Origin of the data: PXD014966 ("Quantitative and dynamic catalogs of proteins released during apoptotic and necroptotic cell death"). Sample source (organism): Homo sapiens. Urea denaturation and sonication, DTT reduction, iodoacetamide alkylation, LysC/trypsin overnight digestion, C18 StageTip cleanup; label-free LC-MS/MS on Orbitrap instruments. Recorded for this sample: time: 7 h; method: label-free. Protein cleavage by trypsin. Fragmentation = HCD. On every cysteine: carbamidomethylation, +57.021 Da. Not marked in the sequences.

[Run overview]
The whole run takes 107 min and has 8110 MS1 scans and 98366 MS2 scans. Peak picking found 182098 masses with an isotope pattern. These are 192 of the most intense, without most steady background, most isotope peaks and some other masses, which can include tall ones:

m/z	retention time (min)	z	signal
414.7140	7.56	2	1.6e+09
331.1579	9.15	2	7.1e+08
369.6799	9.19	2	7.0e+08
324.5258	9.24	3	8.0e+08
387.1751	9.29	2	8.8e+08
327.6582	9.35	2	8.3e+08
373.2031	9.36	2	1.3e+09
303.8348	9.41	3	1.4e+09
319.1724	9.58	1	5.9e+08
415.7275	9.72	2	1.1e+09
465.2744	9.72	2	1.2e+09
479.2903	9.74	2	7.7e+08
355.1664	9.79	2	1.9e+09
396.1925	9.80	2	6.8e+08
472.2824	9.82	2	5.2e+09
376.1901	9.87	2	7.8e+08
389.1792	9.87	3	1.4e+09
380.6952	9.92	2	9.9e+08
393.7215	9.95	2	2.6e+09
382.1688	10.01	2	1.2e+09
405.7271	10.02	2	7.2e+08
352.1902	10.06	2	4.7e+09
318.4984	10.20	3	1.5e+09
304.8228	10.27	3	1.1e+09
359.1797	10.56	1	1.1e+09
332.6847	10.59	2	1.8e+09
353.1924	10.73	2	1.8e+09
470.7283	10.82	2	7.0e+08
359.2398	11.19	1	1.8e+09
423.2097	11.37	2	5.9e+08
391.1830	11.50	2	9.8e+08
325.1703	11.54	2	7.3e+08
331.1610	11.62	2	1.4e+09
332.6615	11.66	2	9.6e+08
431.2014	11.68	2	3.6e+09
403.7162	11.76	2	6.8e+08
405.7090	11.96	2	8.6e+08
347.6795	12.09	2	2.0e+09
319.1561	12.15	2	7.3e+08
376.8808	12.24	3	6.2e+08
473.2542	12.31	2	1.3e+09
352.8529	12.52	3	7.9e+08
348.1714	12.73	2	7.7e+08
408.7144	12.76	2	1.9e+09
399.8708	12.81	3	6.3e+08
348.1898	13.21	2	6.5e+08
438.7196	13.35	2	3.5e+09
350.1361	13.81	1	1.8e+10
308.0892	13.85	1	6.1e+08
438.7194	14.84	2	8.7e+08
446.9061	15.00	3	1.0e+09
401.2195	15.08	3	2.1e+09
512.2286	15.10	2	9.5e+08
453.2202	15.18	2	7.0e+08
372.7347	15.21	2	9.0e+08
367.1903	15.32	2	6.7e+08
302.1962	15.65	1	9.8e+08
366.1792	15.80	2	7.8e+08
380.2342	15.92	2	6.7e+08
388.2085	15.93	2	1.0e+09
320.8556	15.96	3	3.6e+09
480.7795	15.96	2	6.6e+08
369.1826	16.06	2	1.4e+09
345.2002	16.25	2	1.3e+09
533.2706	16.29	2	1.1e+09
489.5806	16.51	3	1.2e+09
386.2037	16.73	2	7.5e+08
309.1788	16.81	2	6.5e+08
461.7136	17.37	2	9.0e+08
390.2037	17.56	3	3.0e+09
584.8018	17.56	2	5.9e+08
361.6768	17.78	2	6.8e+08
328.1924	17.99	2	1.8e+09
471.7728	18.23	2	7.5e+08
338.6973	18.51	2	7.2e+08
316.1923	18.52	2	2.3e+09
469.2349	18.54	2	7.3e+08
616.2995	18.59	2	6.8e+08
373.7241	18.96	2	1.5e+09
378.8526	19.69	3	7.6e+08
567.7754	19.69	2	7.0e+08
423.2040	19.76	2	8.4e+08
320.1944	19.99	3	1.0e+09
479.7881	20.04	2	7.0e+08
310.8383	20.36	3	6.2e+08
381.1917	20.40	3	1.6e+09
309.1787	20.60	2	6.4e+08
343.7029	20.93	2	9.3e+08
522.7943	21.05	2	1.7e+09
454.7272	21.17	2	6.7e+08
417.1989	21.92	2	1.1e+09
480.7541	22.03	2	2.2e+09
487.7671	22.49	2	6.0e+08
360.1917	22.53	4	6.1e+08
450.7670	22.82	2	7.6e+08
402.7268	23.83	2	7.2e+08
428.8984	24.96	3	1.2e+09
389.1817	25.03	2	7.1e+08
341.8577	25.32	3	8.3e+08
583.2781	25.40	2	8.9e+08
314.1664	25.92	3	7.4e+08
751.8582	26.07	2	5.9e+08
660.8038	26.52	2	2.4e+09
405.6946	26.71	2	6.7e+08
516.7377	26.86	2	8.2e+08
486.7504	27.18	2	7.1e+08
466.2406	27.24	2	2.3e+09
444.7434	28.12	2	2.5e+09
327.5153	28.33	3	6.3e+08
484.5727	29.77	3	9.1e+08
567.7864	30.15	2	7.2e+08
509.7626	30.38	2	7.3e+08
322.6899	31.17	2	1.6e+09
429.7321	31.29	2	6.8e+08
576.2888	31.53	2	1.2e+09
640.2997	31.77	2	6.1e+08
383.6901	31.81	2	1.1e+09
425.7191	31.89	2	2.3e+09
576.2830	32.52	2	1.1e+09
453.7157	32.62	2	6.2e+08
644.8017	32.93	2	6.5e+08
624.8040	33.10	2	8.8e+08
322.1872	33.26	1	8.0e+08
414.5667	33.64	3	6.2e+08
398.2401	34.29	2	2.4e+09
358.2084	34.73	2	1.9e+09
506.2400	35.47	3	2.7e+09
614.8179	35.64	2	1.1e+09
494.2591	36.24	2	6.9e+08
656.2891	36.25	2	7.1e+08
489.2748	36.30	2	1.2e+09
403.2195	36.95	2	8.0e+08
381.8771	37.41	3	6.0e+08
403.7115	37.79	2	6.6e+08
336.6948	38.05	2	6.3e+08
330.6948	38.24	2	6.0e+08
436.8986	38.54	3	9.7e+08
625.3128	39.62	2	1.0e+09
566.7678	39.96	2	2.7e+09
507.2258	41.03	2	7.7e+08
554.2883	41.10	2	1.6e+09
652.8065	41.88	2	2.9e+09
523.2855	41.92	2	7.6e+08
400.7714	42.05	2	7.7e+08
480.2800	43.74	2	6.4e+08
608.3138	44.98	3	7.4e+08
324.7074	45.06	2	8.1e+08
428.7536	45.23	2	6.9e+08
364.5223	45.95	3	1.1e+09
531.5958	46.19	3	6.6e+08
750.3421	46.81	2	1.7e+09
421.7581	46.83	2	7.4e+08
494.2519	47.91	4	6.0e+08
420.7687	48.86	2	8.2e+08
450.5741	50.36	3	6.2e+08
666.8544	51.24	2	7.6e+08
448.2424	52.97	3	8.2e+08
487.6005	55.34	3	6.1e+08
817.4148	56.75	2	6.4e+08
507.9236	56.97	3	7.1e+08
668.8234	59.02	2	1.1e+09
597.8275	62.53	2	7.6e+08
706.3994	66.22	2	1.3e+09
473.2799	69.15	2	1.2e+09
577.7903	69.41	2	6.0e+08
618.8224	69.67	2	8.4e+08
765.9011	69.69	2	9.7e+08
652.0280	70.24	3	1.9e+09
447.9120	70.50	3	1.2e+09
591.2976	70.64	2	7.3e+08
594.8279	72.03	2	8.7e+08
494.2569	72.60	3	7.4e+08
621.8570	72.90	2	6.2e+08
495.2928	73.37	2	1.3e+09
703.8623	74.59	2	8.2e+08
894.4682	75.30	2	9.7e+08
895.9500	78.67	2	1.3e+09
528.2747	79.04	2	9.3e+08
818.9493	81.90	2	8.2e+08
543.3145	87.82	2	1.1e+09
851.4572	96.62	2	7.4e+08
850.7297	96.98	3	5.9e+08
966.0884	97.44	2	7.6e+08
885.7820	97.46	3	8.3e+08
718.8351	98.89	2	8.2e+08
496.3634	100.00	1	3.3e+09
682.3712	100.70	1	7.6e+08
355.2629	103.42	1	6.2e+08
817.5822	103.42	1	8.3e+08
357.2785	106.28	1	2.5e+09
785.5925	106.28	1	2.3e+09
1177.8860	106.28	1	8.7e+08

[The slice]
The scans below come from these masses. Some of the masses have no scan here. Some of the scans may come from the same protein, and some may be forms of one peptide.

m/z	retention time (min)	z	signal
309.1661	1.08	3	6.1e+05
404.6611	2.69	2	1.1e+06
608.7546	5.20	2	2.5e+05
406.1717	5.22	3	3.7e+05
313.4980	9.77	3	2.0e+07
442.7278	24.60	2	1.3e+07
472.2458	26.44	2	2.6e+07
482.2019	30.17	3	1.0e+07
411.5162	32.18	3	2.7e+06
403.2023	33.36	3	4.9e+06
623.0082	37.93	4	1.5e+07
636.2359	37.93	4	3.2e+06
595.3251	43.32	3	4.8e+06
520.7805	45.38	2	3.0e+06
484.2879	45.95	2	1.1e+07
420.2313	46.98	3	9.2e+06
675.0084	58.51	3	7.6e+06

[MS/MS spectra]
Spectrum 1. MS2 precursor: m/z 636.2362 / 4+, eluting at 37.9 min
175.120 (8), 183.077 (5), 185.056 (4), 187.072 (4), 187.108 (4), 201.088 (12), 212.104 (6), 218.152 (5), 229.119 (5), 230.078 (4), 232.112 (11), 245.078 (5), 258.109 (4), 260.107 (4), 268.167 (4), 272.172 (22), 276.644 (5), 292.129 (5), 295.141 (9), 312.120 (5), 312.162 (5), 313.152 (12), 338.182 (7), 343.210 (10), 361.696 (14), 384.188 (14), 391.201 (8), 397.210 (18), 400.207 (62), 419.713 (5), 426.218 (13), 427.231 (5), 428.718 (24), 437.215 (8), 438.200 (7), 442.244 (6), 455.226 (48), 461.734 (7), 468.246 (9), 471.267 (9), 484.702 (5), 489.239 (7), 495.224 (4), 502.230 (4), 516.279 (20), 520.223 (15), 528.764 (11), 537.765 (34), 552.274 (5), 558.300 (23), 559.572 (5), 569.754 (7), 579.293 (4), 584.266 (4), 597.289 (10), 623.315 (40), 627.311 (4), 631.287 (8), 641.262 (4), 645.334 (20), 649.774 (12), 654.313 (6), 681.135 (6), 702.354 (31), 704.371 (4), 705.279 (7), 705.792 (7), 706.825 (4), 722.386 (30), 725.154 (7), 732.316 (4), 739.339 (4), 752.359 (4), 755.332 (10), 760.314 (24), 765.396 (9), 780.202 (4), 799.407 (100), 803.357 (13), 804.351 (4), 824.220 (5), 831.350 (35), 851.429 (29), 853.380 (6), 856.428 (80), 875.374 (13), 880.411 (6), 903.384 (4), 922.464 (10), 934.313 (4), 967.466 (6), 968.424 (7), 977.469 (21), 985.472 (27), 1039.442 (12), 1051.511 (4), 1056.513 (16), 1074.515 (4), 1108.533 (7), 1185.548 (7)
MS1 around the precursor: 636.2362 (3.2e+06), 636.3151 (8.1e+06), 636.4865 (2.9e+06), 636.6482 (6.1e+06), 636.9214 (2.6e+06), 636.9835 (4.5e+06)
Top hit: DNPTEDVEYQCVADNCHSHAK, carrying an iron(III) ion in place of three protons (+52.911 Da) at an undetermined site, 0.40
Marked peaks: 218.15 = y2 | 230.08 = b2 | 338.18 = y3-NH3 | 442.24 = y4 | 484.70 = y8(2+) | 520.22 = y9(2+) | 569.75 = y10(2+) | 579.29 = y5 | 641.26 = y11-NH3(2+) | 649.77 = y11(2+) | 705.28 = y12-NH3(2+) | 725.15 = b6 | 739.34 = y6 | 824.22 = b7 | 853.38 = y7 | 1039.44 = y9

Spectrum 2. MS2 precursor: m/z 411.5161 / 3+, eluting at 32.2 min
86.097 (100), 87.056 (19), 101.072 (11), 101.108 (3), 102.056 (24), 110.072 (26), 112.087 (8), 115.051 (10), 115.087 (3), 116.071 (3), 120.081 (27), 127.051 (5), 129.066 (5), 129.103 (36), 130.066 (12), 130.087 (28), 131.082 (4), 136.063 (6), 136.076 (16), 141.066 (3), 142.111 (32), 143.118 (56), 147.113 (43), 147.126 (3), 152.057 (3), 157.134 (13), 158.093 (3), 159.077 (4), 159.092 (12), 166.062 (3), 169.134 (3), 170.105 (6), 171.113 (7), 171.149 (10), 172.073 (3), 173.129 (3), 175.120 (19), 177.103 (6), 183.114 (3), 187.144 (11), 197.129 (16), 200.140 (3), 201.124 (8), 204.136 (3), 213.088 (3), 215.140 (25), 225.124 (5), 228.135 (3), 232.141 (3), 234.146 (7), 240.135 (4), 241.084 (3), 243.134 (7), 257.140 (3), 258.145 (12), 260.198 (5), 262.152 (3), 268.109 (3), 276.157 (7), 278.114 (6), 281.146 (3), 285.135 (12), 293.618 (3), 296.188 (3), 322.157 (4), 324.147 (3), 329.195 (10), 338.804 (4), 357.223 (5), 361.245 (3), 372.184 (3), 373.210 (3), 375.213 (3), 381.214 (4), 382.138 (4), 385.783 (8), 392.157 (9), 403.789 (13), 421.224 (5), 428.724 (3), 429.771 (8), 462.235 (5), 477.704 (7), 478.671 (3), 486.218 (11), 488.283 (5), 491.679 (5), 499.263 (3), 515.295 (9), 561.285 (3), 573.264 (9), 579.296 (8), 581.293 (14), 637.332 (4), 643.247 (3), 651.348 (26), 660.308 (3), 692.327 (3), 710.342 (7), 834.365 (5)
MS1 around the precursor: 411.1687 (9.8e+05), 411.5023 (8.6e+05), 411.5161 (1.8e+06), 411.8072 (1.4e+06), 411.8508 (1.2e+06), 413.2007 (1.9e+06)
Top hit: GGFHEDQWEK, 0.99
Marked peaks: 87.06 = a2 | 101.07 = Imm-Q | 101.11 = Imm-K | 102.06 = Imm-E | 110.07 = Imm-H | 115.05 = b2 | 120.08 = Imm-F | 129.10 = y1-H2O | 130.07 = y2-NH3(2+) | 130.09 = y1-NH3 | 147.11 = y1 | 159.09 = Imm-W | 258.15 = y2-H2O | 276.16 = y2 | 382.14 = internal HED | 462.24 = y3 | 477.70 = y7-NH3(2+) | 486.22 = y7(2+) | 573.26 = y4-NH3 | 643.25 = b6 | 834.37 = y6

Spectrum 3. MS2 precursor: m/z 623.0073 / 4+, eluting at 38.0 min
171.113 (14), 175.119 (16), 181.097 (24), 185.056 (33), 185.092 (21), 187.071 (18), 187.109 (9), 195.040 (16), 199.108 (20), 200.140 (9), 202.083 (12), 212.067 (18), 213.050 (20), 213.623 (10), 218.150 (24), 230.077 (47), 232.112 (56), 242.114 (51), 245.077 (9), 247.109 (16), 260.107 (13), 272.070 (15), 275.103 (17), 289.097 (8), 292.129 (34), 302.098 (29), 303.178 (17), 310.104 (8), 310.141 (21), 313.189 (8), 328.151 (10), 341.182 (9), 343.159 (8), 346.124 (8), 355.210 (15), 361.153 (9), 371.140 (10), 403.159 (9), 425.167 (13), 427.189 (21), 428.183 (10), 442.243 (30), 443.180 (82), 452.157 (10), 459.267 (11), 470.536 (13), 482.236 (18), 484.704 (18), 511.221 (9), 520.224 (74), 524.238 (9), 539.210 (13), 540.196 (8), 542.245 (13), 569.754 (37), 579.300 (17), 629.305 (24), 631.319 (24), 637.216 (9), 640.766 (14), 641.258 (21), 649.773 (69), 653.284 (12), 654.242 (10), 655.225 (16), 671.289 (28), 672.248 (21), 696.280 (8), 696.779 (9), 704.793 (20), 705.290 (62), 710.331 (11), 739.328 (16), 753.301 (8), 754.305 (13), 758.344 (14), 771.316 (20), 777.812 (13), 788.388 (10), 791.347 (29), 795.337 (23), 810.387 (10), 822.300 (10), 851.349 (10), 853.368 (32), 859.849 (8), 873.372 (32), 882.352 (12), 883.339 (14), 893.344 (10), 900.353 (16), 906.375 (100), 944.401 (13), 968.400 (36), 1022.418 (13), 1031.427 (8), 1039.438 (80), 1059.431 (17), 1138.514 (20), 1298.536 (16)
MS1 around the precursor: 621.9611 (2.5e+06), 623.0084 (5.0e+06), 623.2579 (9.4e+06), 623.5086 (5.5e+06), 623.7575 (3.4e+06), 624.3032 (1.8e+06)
Top hit: DNPTEDVEYQCVADNCHSHAK, 0.99
Marked peaks: 171.11 = internal VA | 181.10 = internal PT-H2O | 199.11 = internal PT | 200.14 = y2-H2O | 202.08 = a2 | 212.07 = b2-H2O | 213.05 = b2-NH3 | 218.15 = y2 | 230.08 = b2 | 232.11 = internal CV-CO | 245.08 = internal ED | 260.11 = internal CV | 289.10 = internal QC | 292.13 = internal YQ | 310.10 = b3-NH3 | 310.14 = internal PTE-H2O | 328.15 = internal PTE | 346.12 = internal TED | 355.21 = y3 | 427.19 = y7(2+) | 428.18 = b4 | 442.24 = y4 | 443.18 = internal PTED | 452.16 = internal YQC | 484.70 = y8(2+) | 511.22 = y9-H2O(2+) | 520.22 = y9(2+) | 539.21 = b5-H2O | 540.20 = b5-NH3 | 542.25 = internal PTEDV | 569.75 = y10(2+) | 579.30 = y5 | 640.77 = y11-H2O(2+) | 641.26 = y11-NH3(2+) | 649.77 = y11(2+) | 654.24 = b6-H2O | 655.23 = b6-NH3 | 671.29 = internal PTEDVE | 672.25 = b6 | 704.79 = y12-H2O(2+) | 705.29 = y12-NH3(2+) | 739.33 = y6 | 753.30 = b7-H2O | 771.32 = b7 | 795.34 = y13(2+) | 851.35 = y14-NH3(2+) | 853.37 = y7 | 859.85 = y14(2+) | 882.35 = b8-H2O | 883.34 = b8-NH3 | 900.35 = b8 | 968.40 = y8 | 1022.42 = y9-NH3 | 1031.43 = y17(2+) | 1039.44 = y9 | 1138.51 = y10 | 1298.54 = y11
Likely also present: ADDADEFGYSR/2 at m/z 623.26, with 175.12 = y1 | 187.07 = b2 | 302.10 = b3 | 482.24 = y4 | 629.31 = y5 | 758.34 = y6 | 873.37 = y7

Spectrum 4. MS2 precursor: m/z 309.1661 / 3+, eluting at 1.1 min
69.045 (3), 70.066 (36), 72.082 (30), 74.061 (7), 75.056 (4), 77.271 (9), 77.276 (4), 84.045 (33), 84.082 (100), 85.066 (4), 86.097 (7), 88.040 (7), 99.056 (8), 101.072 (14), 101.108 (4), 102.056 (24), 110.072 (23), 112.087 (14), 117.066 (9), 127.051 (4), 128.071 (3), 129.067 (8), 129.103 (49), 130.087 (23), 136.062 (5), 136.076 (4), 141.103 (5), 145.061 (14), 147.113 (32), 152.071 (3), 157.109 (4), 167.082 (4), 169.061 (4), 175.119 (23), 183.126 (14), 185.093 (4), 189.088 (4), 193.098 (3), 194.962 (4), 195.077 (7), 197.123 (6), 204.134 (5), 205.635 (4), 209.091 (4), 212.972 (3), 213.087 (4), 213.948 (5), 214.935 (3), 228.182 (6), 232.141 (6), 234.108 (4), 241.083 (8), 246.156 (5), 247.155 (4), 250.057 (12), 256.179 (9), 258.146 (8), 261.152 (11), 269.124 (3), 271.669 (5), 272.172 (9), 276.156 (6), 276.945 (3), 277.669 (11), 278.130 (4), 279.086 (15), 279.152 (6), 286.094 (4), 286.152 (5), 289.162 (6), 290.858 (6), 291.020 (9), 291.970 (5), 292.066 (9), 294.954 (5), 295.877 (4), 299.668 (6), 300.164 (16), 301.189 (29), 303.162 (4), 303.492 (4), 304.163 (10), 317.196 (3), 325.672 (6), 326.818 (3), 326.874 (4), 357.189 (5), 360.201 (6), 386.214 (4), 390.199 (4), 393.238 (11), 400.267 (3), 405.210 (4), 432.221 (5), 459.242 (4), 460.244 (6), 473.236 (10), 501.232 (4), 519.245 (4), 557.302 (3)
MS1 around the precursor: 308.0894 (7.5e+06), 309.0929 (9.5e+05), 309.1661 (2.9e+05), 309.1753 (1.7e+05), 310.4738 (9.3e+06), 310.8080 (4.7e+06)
Top hit: RVHQEEK, 0.98
Marked peaks: 72.08 = Imm-V | 74.06 = y1(2+) | 84.05 = Imm-E-H2O | 84.08 = Imm-K-NH3 | 101.07 = Imm-Q | 101.11 = Imm-K | 102.06 = Imm-E | 110.07 = Imm-H | 112.09 = Imm-R-NH3 | 129.10 = y1-H2O | 130.09 = y1-NH3 | 147.11 = y1 | 197.12 = b3(2+) | 228.18 = a2 | 256.18 = b2 | 258.15 = y2-H2O | 261.15 = b4(2+) | 276.16 = y2 | 303.16 = parent-H2O(3+) | 303.49 = parent-NH3(3+) | 325.67 = b5(2+) | 390.20 = b6(2+) | 393.24 = b3

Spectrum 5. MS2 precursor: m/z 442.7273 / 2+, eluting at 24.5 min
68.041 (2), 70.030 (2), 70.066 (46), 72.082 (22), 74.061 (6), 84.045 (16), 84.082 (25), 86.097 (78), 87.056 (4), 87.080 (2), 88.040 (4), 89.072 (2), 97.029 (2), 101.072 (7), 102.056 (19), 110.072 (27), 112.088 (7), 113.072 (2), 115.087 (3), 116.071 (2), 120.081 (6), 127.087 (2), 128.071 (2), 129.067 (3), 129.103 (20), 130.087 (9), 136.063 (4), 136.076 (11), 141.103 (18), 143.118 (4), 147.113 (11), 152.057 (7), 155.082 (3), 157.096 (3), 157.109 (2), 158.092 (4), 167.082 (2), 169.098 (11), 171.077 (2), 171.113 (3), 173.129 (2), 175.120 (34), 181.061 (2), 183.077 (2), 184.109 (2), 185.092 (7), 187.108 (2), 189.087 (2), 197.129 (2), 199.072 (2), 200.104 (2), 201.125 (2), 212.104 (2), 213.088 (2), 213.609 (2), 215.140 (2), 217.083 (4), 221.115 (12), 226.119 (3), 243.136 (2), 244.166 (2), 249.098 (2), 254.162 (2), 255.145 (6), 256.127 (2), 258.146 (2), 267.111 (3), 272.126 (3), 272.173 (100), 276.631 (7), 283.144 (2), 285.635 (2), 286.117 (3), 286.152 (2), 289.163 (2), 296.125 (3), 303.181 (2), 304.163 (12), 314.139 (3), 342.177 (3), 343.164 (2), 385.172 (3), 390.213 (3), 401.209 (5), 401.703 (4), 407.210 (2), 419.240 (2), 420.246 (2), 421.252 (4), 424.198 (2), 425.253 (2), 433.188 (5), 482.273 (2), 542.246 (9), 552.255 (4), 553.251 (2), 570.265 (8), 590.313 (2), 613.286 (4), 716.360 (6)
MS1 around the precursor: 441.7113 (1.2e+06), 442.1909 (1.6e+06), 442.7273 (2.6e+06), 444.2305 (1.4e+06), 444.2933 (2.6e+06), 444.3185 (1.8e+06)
Top hit: APSEIDPR, 0.90
Marked peaks: 70.07 = Imm-P | 84.05 = Imm-E-H2O | 86.10 = Imm-L/I | 88.04 = Imm-D | 102.06 = Imm-E | 112.09 = Imm-R-NH3 | 141.10 = a2 | 157.10 = internal PS-CO | 157.11 = y1-H2O | 158.09 = y1-NH3 | 167.08 = internal PS-H2O | 169.10 = b2 | 175.12 = y1 | 185.09 = internal PS | 189.09 = internal SE-CO | 199.07 = internal SE-H2O | 213.09 = internal DP | 215.14 = internal EI-CO | 217.08 = internal SE | 243.14 = internal EI | 254.16 = y2-H2O | 255.15 = y2-NH3 | 256.13 = b3 | 272.17 = y2 | 385.17 = b4 | 407.21 = y7(2+) | 482.27 = y4-H2O | 542.25 = internal PSEID | 613.29 = b6 | 716.36 = y6

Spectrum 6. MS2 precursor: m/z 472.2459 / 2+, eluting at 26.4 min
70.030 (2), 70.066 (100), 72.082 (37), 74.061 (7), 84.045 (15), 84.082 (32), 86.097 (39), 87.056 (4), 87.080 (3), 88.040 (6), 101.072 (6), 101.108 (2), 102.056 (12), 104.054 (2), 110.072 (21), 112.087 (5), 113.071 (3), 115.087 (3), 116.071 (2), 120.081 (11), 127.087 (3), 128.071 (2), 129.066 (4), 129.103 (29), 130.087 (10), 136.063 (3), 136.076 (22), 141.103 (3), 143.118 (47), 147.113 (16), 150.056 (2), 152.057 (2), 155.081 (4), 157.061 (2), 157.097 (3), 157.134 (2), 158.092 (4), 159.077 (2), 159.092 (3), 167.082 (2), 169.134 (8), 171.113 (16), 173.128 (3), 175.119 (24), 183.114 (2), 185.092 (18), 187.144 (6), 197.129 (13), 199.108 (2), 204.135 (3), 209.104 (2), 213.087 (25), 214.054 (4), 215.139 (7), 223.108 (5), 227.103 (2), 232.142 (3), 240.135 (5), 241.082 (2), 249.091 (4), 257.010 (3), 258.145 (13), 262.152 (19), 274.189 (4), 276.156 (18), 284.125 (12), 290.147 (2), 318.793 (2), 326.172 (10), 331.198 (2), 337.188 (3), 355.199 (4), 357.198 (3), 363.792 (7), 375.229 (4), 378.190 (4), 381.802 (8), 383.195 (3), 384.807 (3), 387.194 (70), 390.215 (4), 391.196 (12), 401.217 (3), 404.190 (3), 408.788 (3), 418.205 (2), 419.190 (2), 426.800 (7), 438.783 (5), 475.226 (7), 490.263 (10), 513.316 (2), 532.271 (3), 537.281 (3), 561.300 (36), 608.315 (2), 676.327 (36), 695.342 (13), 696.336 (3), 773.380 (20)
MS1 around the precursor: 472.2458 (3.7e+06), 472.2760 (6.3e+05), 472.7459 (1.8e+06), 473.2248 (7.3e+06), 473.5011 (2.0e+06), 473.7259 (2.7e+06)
Top hit: AVPDAVESR, 0.99
Marked peaks: 70.07 = Imm-P | 72.08 = Imm-V | 84.05 = Imm-E-H2O | 88.04 = Imm-D | 102.06 = Imm-E | 112.09 = Imm-R-NH3 | 143.12 = a2 | 158.09 = y1-NH3 | 169.13 = internal VP-CO | 171.11 = b2 | 175.12 = y1 | 185.09 = internal PD-CO | 197.13 = internal VP | 213.09 = internal PD | 262.15 = y2 | 284.13 = internal PDA | 355.20 = a4 | 378.19 = y7-H2O(2+) | 383.20 = b4 | 387.19 = y7(2+) | 391.20 = y3 | 490.26 = y4 | 561.30 = y5 | 676.33 = y6 | 773.38 = y7

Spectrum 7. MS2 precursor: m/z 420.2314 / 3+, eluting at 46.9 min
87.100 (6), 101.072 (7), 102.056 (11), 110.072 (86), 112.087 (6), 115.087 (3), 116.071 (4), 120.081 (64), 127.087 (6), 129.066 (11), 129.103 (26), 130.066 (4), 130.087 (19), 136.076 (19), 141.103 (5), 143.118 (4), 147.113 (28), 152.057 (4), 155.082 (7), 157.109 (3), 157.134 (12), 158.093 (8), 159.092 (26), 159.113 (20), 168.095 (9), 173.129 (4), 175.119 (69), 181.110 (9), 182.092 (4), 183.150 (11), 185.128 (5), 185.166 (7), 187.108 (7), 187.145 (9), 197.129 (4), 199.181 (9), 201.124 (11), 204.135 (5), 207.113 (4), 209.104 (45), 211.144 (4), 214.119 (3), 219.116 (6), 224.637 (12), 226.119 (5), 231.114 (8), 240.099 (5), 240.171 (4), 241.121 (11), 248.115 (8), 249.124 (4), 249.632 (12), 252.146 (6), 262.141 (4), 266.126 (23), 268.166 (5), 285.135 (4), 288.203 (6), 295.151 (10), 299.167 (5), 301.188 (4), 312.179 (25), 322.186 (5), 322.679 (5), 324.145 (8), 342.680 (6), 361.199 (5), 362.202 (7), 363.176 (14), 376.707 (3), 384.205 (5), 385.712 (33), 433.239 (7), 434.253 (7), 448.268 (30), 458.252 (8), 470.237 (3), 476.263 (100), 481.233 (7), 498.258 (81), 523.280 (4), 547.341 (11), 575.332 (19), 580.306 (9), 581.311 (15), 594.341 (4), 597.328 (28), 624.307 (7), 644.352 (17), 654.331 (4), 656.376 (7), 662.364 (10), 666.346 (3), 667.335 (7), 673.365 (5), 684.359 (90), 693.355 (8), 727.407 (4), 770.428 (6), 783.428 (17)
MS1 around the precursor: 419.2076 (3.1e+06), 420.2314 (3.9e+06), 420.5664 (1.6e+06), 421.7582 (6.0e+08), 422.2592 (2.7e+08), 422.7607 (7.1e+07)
Top hit: HAGPIVSVWHR, 0.99
Marked peaks: 101.07 = internal AG-CO | 110.07 = Imm-H | 112.09 = Imm-R-NH3 | 127.09 = internal GP-CO | 129.07 = internal AG | 155.08 = internal GP | 157.11 = y1-H2O | 158.09 = y1-NH3 | 159.09 = Imm-W | 159.11 = internal VS-CO | 175.12 = y1 | 181.11 = a2 | 182.09 = b4(2+) | 183.15 = internal PI-CO | 187.11 = internal VS | 209.10 = b2 | 211.14 = internal PI | 226.12 = internal AGP | 241.12 = y3-NH3(2+) | 248.12 = b3-H2O | 249.63 = y3(2+) | 266.13 = b3 | 268.17 = internal GPI | 295.15 = y2-NH3 | 299.17 = y4(2+) | 312.18 = y2 | 322.68 = b7-H2O(2+) | 324.15 = internal WH | 342.68 = y5(2+) | 363.18 = b4 | 448.27 = a5 | 458.25 = b5-H2O | 476.26 = b5 | 481.23 = y3-NH3 | 498.26 = y3 | 575.33 = b6 | 580.31 = y4-NH3 | 597.33 = y4 | 644.35 = b7-H2O | 662.36 = b7 | 666.35 = y5-H2O | 667.34 = y5-NH3 | 684.36 = y5 | 783.43 = y6

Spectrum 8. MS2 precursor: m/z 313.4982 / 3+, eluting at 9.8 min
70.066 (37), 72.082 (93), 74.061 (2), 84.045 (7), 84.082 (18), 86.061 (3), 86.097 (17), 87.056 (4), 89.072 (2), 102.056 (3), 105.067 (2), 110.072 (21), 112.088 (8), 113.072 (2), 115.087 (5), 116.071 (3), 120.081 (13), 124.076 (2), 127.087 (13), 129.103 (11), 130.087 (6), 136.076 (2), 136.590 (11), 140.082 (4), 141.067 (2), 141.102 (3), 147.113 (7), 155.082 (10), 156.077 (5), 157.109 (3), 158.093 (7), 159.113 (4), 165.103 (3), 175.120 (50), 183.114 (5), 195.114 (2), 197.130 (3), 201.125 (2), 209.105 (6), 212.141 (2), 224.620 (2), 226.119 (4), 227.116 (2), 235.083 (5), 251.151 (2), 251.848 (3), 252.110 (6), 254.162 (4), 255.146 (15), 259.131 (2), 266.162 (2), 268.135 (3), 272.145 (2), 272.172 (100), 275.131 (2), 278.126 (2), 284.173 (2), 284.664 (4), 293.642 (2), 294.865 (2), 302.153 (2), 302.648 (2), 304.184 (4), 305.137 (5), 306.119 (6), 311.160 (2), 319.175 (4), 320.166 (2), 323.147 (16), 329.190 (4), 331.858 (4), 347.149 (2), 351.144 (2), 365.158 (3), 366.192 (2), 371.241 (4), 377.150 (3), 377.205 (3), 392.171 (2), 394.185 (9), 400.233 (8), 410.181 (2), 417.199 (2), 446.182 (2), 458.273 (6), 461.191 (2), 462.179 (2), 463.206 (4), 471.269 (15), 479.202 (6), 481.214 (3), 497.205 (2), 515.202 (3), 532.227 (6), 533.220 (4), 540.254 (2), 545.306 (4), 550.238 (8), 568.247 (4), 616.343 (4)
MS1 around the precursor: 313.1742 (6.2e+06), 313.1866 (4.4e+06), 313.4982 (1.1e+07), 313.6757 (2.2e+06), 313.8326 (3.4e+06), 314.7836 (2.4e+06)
Top hit: ANHASSVPR, 0.99
Marked peaks: 70.07 = Imm-P | 72.08 = Imm-V | 87.06 = Imm-N | 110.07 = Imm-H | 112.09 = Imm-R-NH3 | 136.59 = y2(2+) | 157.11 = y1-H2O | 158.09 = a2 | 175.12 = y1 | 197.13 = internal VP | 209.11 = internal HA | 252.11 = internal NH | 254.16 = y2-H2O | 255.15 = y2-NH3 | 272.17 = y2 | 305.14 = b3-H2O | 306.12 = b3-NH3 | 323.15 = b3 | 366.19 = a4 | 371.24 = y3 | 377.21 = y7(2+) | 394.19 = b4 | 410.18 = internal NHAS | 458.27 = y4 | 463.21 = b5-H2O | 481.21 = b5 | 540.25 = a6 | 545.31 = y5 | 550.24 = b6-H2O | 568.25 = b6 | 616.34 = y6

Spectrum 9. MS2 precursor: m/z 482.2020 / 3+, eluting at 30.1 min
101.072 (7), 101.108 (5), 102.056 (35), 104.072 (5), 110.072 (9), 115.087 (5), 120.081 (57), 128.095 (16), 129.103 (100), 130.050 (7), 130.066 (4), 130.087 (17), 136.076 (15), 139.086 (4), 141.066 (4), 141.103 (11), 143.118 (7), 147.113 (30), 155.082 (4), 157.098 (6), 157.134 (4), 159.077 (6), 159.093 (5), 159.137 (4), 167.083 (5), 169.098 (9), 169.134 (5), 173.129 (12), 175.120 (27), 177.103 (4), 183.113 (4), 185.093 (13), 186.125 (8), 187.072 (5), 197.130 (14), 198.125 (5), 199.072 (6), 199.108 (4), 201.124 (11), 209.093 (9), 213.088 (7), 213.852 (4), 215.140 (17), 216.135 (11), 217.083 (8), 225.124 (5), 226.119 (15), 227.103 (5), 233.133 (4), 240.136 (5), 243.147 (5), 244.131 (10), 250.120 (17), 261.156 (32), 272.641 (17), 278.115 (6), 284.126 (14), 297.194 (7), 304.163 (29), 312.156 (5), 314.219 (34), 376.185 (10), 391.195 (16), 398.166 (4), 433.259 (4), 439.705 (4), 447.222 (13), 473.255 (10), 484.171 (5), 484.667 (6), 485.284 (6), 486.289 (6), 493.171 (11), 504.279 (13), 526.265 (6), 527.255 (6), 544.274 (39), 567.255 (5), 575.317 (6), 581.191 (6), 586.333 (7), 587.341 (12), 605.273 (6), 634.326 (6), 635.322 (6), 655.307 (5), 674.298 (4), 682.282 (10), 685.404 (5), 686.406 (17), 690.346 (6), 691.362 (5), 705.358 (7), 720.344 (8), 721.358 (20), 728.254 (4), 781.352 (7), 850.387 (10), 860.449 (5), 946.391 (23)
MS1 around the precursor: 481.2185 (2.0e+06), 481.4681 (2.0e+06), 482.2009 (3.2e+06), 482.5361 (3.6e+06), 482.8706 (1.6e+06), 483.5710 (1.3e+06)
Top hit: no reliable match

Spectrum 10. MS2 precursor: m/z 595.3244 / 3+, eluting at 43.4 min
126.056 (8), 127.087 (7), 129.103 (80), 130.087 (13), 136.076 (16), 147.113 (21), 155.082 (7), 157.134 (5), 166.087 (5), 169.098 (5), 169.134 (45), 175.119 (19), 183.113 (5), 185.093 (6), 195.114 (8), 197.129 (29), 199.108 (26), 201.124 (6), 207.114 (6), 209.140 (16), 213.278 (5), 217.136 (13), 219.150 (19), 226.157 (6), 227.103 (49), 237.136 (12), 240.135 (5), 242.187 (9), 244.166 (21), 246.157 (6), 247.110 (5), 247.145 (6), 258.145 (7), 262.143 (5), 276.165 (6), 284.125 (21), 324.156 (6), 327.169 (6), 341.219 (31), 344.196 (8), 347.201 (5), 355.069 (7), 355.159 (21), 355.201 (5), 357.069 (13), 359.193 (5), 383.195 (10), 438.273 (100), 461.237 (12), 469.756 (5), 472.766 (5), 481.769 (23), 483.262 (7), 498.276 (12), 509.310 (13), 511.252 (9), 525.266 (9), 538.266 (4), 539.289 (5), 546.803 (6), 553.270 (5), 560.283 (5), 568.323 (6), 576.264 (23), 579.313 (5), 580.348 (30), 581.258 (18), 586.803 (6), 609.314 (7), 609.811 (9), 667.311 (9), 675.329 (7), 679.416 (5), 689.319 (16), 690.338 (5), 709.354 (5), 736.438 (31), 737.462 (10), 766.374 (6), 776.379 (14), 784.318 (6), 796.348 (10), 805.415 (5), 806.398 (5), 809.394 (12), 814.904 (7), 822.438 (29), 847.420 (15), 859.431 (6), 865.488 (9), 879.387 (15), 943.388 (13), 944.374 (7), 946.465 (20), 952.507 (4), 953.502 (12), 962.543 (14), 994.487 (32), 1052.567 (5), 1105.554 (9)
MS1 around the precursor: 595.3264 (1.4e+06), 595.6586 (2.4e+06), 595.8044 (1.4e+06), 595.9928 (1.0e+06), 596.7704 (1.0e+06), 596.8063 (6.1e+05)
Top hit: LKPEGAPEPEGVAAPPPK, 0.99
Marked peaks: 129.10 = y1-H2O | 130.09 = y1-NH3 | 147.11 = y1 | 226.16 = y2-H2O | 240.14 = internal AAP | 242.19 = b2 | 244.17 = y2 | 284.13 = internal PEG | 324.16 = internal PEP | 341.22 = y3 | 347.20 = b7(2+) | 355.20 = internal KPE | 383.20 = internal PEGV | 438.27 = y4 | 472.77 = y10-H2O(2+) | 481.77 = y10(2+) | 509.31 = y5 | 525.27 = internal PEGVAA | 579.31 = b6-NH3 | 580.35 = y6 | 581.26 = internal PEGAPE | 679.42 = y7 | 736.44 = y8 | 805.42 = b8-NH3 | 822.44 = b8 | 865.49 = y9 | 962.54 = y10 | 1105.55 = b11

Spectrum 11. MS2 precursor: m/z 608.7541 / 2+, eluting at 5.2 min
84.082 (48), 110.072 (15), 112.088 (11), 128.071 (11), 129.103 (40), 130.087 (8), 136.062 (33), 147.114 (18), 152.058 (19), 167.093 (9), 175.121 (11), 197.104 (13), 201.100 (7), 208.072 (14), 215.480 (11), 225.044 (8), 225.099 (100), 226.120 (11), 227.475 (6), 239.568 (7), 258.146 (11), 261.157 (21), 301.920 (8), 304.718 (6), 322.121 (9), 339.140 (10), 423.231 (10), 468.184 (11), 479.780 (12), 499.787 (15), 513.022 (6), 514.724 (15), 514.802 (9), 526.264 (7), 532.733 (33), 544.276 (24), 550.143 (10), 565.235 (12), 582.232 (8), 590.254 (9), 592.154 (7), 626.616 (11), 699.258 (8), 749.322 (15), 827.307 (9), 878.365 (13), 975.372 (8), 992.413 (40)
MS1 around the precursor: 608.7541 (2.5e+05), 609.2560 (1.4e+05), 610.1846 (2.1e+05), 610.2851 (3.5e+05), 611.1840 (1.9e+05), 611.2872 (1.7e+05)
Top hit: SHNEACQENK, 0.99
Marked peaks: 84.08 = Imm-K-NH3 | 110.07 = Imm-H | 129.10 = y1-H2O | 130.09 = y1-NH3 | 147.11 = y1 | 197.10 = a2 | 225.10 = b2 | 261.16 = y2 | 322.12 = b3-NH3 | 339.14 = b3 | 468.18 = b4 | 565.24 = y9(2+) | 699.26 = b6 | 749.32 = y6 | 827.31 = b7 | 878.37 = y7 | 975.37 = y8-NH3 | 992.41 = y8

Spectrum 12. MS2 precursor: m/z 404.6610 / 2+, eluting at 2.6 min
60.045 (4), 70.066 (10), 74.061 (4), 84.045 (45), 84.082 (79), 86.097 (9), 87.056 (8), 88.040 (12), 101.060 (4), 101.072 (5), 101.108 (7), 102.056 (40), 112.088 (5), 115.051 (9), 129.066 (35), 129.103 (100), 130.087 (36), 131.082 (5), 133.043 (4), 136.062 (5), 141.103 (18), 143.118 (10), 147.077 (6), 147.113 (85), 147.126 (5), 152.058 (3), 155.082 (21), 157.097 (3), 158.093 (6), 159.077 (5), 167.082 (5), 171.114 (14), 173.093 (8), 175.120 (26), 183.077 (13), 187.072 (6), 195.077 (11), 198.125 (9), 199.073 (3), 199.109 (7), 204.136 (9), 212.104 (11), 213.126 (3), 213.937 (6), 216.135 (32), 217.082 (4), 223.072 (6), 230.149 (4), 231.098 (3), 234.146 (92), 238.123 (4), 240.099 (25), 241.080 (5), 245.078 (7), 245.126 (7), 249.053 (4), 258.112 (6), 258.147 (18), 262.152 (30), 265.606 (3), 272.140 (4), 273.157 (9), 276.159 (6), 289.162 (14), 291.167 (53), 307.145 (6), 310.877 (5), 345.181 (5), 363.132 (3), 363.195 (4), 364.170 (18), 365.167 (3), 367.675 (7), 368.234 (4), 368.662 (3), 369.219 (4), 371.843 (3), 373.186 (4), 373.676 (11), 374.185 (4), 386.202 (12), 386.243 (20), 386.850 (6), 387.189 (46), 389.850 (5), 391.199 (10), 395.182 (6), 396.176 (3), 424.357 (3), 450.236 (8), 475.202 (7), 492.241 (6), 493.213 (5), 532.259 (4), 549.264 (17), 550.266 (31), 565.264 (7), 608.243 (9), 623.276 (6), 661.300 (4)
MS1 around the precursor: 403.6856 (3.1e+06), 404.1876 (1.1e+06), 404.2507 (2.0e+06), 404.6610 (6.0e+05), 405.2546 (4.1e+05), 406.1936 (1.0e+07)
Top hit: EADEGCK, 0.95
Marked peaks: 84.05 = Imm-E-H2O | 84.08 = Imm-K-NH3 | 88.04 = Imm-D | 101.11 = Imm-K | 102.06 = a1 | 129.10 = y1-H2O | 130.09 = y1-NH3 | 133.04 = Imm-C(cam) | 147.11 = y1 | 173.09 = a2 | 183.08 = b2-H2O | 307.15 = y2 | 364.17 = y3 | 475.20 = y4-H2O | 493.21 = y4 | 608.24 = y5

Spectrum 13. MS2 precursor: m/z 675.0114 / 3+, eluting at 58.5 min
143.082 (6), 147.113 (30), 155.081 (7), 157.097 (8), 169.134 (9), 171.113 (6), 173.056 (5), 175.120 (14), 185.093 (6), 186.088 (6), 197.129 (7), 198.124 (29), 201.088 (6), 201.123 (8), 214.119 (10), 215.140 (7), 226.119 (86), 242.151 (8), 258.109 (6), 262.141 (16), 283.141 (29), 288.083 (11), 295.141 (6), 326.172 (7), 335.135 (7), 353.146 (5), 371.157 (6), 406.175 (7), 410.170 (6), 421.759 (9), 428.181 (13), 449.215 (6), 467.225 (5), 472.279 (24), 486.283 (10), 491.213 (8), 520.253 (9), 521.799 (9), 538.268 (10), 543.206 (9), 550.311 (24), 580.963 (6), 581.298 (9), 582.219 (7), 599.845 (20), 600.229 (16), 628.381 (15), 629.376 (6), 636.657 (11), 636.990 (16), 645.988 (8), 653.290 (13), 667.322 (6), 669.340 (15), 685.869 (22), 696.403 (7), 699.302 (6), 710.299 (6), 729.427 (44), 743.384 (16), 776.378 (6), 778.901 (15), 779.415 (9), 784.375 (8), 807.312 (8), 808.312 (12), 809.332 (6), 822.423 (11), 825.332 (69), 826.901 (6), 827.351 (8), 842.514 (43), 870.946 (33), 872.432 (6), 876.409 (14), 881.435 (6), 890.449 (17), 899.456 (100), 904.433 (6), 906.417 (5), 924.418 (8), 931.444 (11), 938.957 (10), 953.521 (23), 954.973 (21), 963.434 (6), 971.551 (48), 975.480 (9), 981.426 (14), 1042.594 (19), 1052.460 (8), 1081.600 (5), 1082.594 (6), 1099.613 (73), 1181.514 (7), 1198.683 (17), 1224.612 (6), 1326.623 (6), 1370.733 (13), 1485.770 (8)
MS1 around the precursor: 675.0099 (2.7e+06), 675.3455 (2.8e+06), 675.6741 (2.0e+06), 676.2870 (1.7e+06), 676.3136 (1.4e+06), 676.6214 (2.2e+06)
Top hit: PQGPSADGDVGAELTRPLDK, 0.99
Marked peaks: 147.11 = y1 | 155.08 = internal GP | 157.10 = internal VG | 173.06 = internal DG | 185.09 = internal PS | 186.09 = internal QG | 197.13 = internal LT-H2O | 198.12 = a2 | 201.09 = internal AE | 215.14 = internal LT | 226.12 = b2 | 258.11 = internal GAE | 262.14 = y2 | 283.14 = b3 | 288.08 = internal DGD | 326.17 = internal PLD | 371.16 = internal PSAD | 421.76 = y7(2+) | 428.18 = internal PSADG | 449.22 = b5-H2O | 467.23 = b5 | 472.28 = y4 | 486.28 = y8(2+) | 520.25 = b6-H2O | 521.80 = y9(2+) | 538.27 = b6 | 543.21 = internal PSADGD | 550.31 = y10(2+) | 580.96 = y17(3+) | 581.30 = y17(3+)+i | 599.85 = y11(2+) | 628.38 = y5 | 653.29 = b7 | 669.34 = parent-NH3(3+) | 685.87 = y13(2+) | 729.43 = y6 | 743.38 = y14(2+) | 776.38 = b16(2+) | 778.90 = y15(2+) | 808.31 = b9-NH3 | 822.42 = y16(2+) | 825.33 = b9 | 842.51 = y7 | 870.95 = y17(2+) | 872.43 = b18-H2O(2+) | 881.44 = b18(2+) | 890.45 = y18-H2O(2+) | 899.46 = y18(2+) | 924.42 = b10 | 938.96 = b19(2+) | 954.97 = y19-NH3(2+) | 971.55 = y8 | 981.43 = b11 | 1042.59 = y9 | 1052.46 = b12 | 1081.60 = y10-H2O | 1082.59 = y10-NH3 | 1099.61 = y10 | 1181.51 = b13 | 1198.68 = y11 | 1370.73 = y13 | 1485.77 = y14

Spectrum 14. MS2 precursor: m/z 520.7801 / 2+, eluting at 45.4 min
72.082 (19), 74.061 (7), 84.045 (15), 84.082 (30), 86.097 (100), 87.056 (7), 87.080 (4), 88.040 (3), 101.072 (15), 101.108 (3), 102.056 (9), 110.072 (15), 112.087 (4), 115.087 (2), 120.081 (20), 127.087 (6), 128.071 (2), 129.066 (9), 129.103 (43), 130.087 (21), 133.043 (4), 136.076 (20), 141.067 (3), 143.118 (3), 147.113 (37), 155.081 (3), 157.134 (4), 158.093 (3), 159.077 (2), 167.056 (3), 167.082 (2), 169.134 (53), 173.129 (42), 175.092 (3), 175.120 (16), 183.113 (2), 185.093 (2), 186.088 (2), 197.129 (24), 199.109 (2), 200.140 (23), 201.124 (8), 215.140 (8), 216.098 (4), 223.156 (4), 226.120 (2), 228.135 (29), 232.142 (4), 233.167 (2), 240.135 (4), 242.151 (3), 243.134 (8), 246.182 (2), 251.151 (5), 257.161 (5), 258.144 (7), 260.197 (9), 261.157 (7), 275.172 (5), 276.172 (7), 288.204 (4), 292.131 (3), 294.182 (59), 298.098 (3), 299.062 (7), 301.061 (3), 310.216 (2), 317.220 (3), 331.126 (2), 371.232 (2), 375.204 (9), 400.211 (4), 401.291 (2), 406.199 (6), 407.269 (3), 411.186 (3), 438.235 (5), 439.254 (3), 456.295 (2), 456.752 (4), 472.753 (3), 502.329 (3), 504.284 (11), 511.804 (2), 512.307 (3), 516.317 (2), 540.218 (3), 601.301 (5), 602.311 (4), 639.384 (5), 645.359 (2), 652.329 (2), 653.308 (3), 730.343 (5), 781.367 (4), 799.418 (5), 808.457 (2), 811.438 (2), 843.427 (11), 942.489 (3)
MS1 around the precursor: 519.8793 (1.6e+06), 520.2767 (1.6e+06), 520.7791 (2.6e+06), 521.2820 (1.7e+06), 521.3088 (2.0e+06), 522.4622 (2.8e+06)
Top hit: GALCHLELK, 0.95
Marked peaks: 84.05 = Imm-E-H2O | 84.08 = Imm-K-NH3 | 86.10 = Imm-L/I | 101.07 = a2 | 101.11 = Imm-K | 102.06 = Imm-E | 110.07 = Imm-H | 129.07 = b2 | 129.10 = y1-H2O | 130.09 = y1-NH3 | 133.04 = Imm-C(cam) | 147.11 = y1 | 242.15 = b3 | 260.20 = y2 | 371.23 = y3-H2O | 400.21 = y6(2+) | 411.19 = internal LCH | 456.75 = y7(2+) | 502.33 = y4 | 639.38 = y5 | 652.33 = b6 | 781.37 = b7 | 799.42 = y6

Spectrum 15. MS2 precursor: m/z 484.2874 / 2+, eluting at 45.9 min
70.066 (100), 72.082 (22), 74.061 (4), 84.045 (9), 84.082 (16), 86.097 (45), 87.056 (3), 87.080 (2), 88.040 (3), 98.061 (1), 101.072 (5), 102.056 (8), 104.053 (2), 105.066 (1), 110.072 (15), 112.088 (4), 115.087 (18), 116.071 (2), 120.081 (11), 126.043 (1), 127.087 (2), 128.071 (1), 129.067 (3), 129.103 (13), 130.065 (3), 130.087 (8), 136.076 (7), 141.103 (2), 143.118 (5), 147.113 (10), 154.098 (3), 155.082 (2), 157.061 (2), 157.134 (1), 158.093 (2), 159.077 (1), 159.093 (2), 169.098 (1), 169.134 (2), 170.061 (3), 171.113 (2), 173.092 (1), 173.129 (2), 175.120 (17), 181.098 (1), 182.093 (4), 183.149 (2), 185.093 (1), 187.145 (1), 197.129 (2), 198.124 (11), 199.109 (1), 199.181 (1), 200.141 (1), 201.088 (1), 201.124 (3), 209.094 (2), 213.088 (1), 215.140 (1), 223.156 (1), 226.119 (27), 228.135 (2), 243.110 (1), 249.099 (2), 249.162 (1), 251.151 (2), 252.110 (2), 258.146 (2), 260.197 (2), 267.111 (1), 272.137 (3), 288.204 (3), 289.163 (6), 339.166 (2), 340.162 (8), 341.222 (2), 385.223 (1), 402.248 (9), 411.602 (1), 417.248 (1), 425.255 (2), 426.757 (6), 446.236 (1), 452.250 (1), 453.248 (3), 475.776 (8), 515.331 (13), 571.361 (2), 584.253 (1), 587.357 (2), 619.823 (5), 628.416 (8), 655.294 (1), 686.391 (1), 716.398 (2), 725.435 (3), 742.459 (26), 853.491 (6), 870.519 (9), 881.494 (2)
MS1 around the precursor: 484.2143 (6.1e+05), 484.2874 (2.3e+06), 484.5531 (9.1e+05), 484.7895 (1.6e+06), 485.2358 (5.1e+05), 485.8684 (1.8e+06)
Top hit: PQNLLINR, 0.99
Marked peaks: 70.07 = Imm-P | 84.05 = Imm-Q-NH3 | 86.10 = Imm-L/I | 87.06 = Imm-N | 101.07 = Imm-Q | 112.09 = Imm-R-NH3 | 158.09 = y1-NH3 | 175.12 = y1 | 198.12 = a2 | 200.14 = internal NL-CO | 209.09 = b2-NH3 | 226.12 = b2 | 228.14 = internal NL | 243.11 = internal QN | 272.14 = y2-NH3 | 289.16 = y2 | 340.16 = b3 | 341.22 = internal NLL | 385.22 = y3-NH3 | 402.25 = y3 | 425.26 = a4 | 453.25 = b4 | 475.78 = parent-NH3(2+) | 515.33 = y4 | 628.42 = y5 | 725.44 = y6-NH3 | 742.46 = y6 | 853.49 = y7-NH3 | 870.52 = y7

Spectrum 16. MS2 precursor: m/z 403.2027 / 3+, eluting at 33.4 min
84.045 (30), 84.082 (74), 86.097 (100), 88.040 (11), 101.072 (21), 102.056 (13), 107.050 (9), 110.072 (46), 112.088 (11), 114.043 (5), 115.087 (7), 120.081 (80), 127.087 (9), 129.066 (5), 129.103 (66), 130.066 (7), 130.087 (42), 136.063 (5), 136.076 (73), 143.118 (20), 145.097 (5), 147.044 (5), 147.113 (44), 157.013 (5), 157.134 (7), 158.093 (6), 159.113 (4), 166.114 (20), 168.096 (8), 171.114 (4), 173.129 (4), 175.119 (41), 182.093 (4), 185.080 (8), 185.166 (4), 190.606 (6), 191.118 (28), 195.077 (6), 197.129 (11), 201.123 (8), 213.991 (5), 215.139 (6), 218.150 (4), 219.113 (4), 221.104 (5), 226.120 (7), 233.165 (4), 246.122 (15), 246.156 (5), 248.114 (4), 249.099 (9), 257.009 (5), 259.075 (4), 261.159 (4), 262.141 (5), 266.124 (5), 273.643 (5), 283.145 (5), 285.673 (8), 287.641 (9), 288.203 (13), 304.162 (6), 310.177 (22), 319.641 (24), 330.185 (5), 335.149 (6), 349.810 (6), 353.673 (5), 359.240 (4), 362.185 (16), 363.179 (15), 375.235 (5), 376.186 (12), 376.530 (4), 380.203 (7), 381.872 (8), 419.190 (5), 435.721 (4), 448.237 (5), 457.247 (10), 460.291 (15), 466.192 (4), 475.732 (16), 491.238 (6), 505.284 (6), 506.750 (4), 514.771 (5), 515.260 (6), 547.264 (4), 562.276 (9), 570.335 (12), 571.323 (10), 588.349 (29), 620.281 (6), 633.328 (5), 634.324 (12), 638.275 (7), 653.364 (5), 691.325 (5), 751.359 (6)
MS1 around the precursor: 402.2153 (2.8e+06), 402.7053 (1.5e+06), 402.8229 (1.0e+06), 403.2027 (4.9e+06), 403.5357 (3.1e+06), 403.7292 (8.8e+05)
Top hit: PQHQM(+15.99)LFYK, 0.99
Marked peaks: 84.05 = Imm-Q-NH3 | 84.08 = Imm-K-NH3 | 86.10 = Imm-L/I | 101.07 = Imm-Q | 110.07 = Imm-H | 120.08 = Imm-F | 129.10 = y1-H2O | 130.09 = y1-NH3 | 136.08 = Imm-Y | 147.11 = y1 | 182.09 = b3(2+) | 226.12 = b2 | 233.17 = internal LF-CO | 246.12 = b4(2+) | 261.16 = internal LF | 266.12 = internal QH | 285.67 = y4(2+) | 310.18 = y2 | 319.64 = b5(2+) | 363.18 = b3 | 376.19 = b6(2+) | 381.87 = parent-CH4SO(3+) | 457.25 = y3 | 491.24 = b4 | 547.26 = y8-NH3(2+) | 570.34 = y4 | 638.28 = b5 | 653.36 = y5-CH4SO | 751.36 = b6

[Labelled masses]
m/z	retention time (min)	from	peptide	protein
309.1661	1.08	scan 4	RVHQEEK	SEPTIN8
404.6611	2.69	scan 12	EADEGCK	RPRD1B
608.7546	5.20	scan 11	SHNEACQENK	LEMD3
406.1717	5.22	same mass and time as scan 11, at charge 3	SHNEACQENK	LEMD3
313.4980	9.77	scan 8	ANHASSVPR	PECAM1
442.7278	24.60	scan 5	APSEIDPR	TTC4
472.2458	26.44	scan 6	AVPDAVESR	PECAM1
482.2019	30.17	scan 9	unassigned	-
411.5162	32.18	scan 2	GGFHEDQWEK	TTC4
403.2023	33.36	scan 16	PQHQM(+15.99)LFYK	PECAM1
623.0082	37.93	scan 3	DNPTEDVEYQCVADNCHSHAK	PECAM1
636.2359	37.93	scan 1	DNPTEDVEYQCVADNCHSHAK with an iron(III) ion in place of three protons (+52.911 Da); the site is not settled (only a guess)	PECAM1, if the peptide is right
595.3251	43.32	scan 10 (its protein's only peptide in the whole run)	LKPEGAPEPEGVAAPPPK	INPPL1 (rests on one peptide)
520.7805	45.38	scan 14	GALCHLELK	TTC4
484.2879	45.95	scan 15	PQNLLINR	CDK5
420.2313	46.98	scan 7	HAGPIVSVWHR	RPRD1B
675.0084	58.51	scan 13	PQGPSADGDVGAELTRPLDK	SUPV3L1

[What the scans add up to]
- Scans 2, 5 and 14: 3 peptides of Tetratricopeptide repeat protein 4 (TTC4, O95801). These scans cover residues 28-37, 49-56 and 157-165 of its 387 residues.
- Scans 3, 6, 8 and 16: 4 peptides of Platelet endothelial cell adhesion molecule (PECAM1, P16284). These scans cover residues 69-77, 466-486, 578-586 and 719-727 of its 738 residues. Scan 1 may belong here too.
- Scans 7 and 12: 2 peptides of Regulation of nuclear pre-mRNA domain-containing protein 1B (RPRD1B, Q9NQG5). These scans cover residues 36-46 and 95-101 of its 326 residues.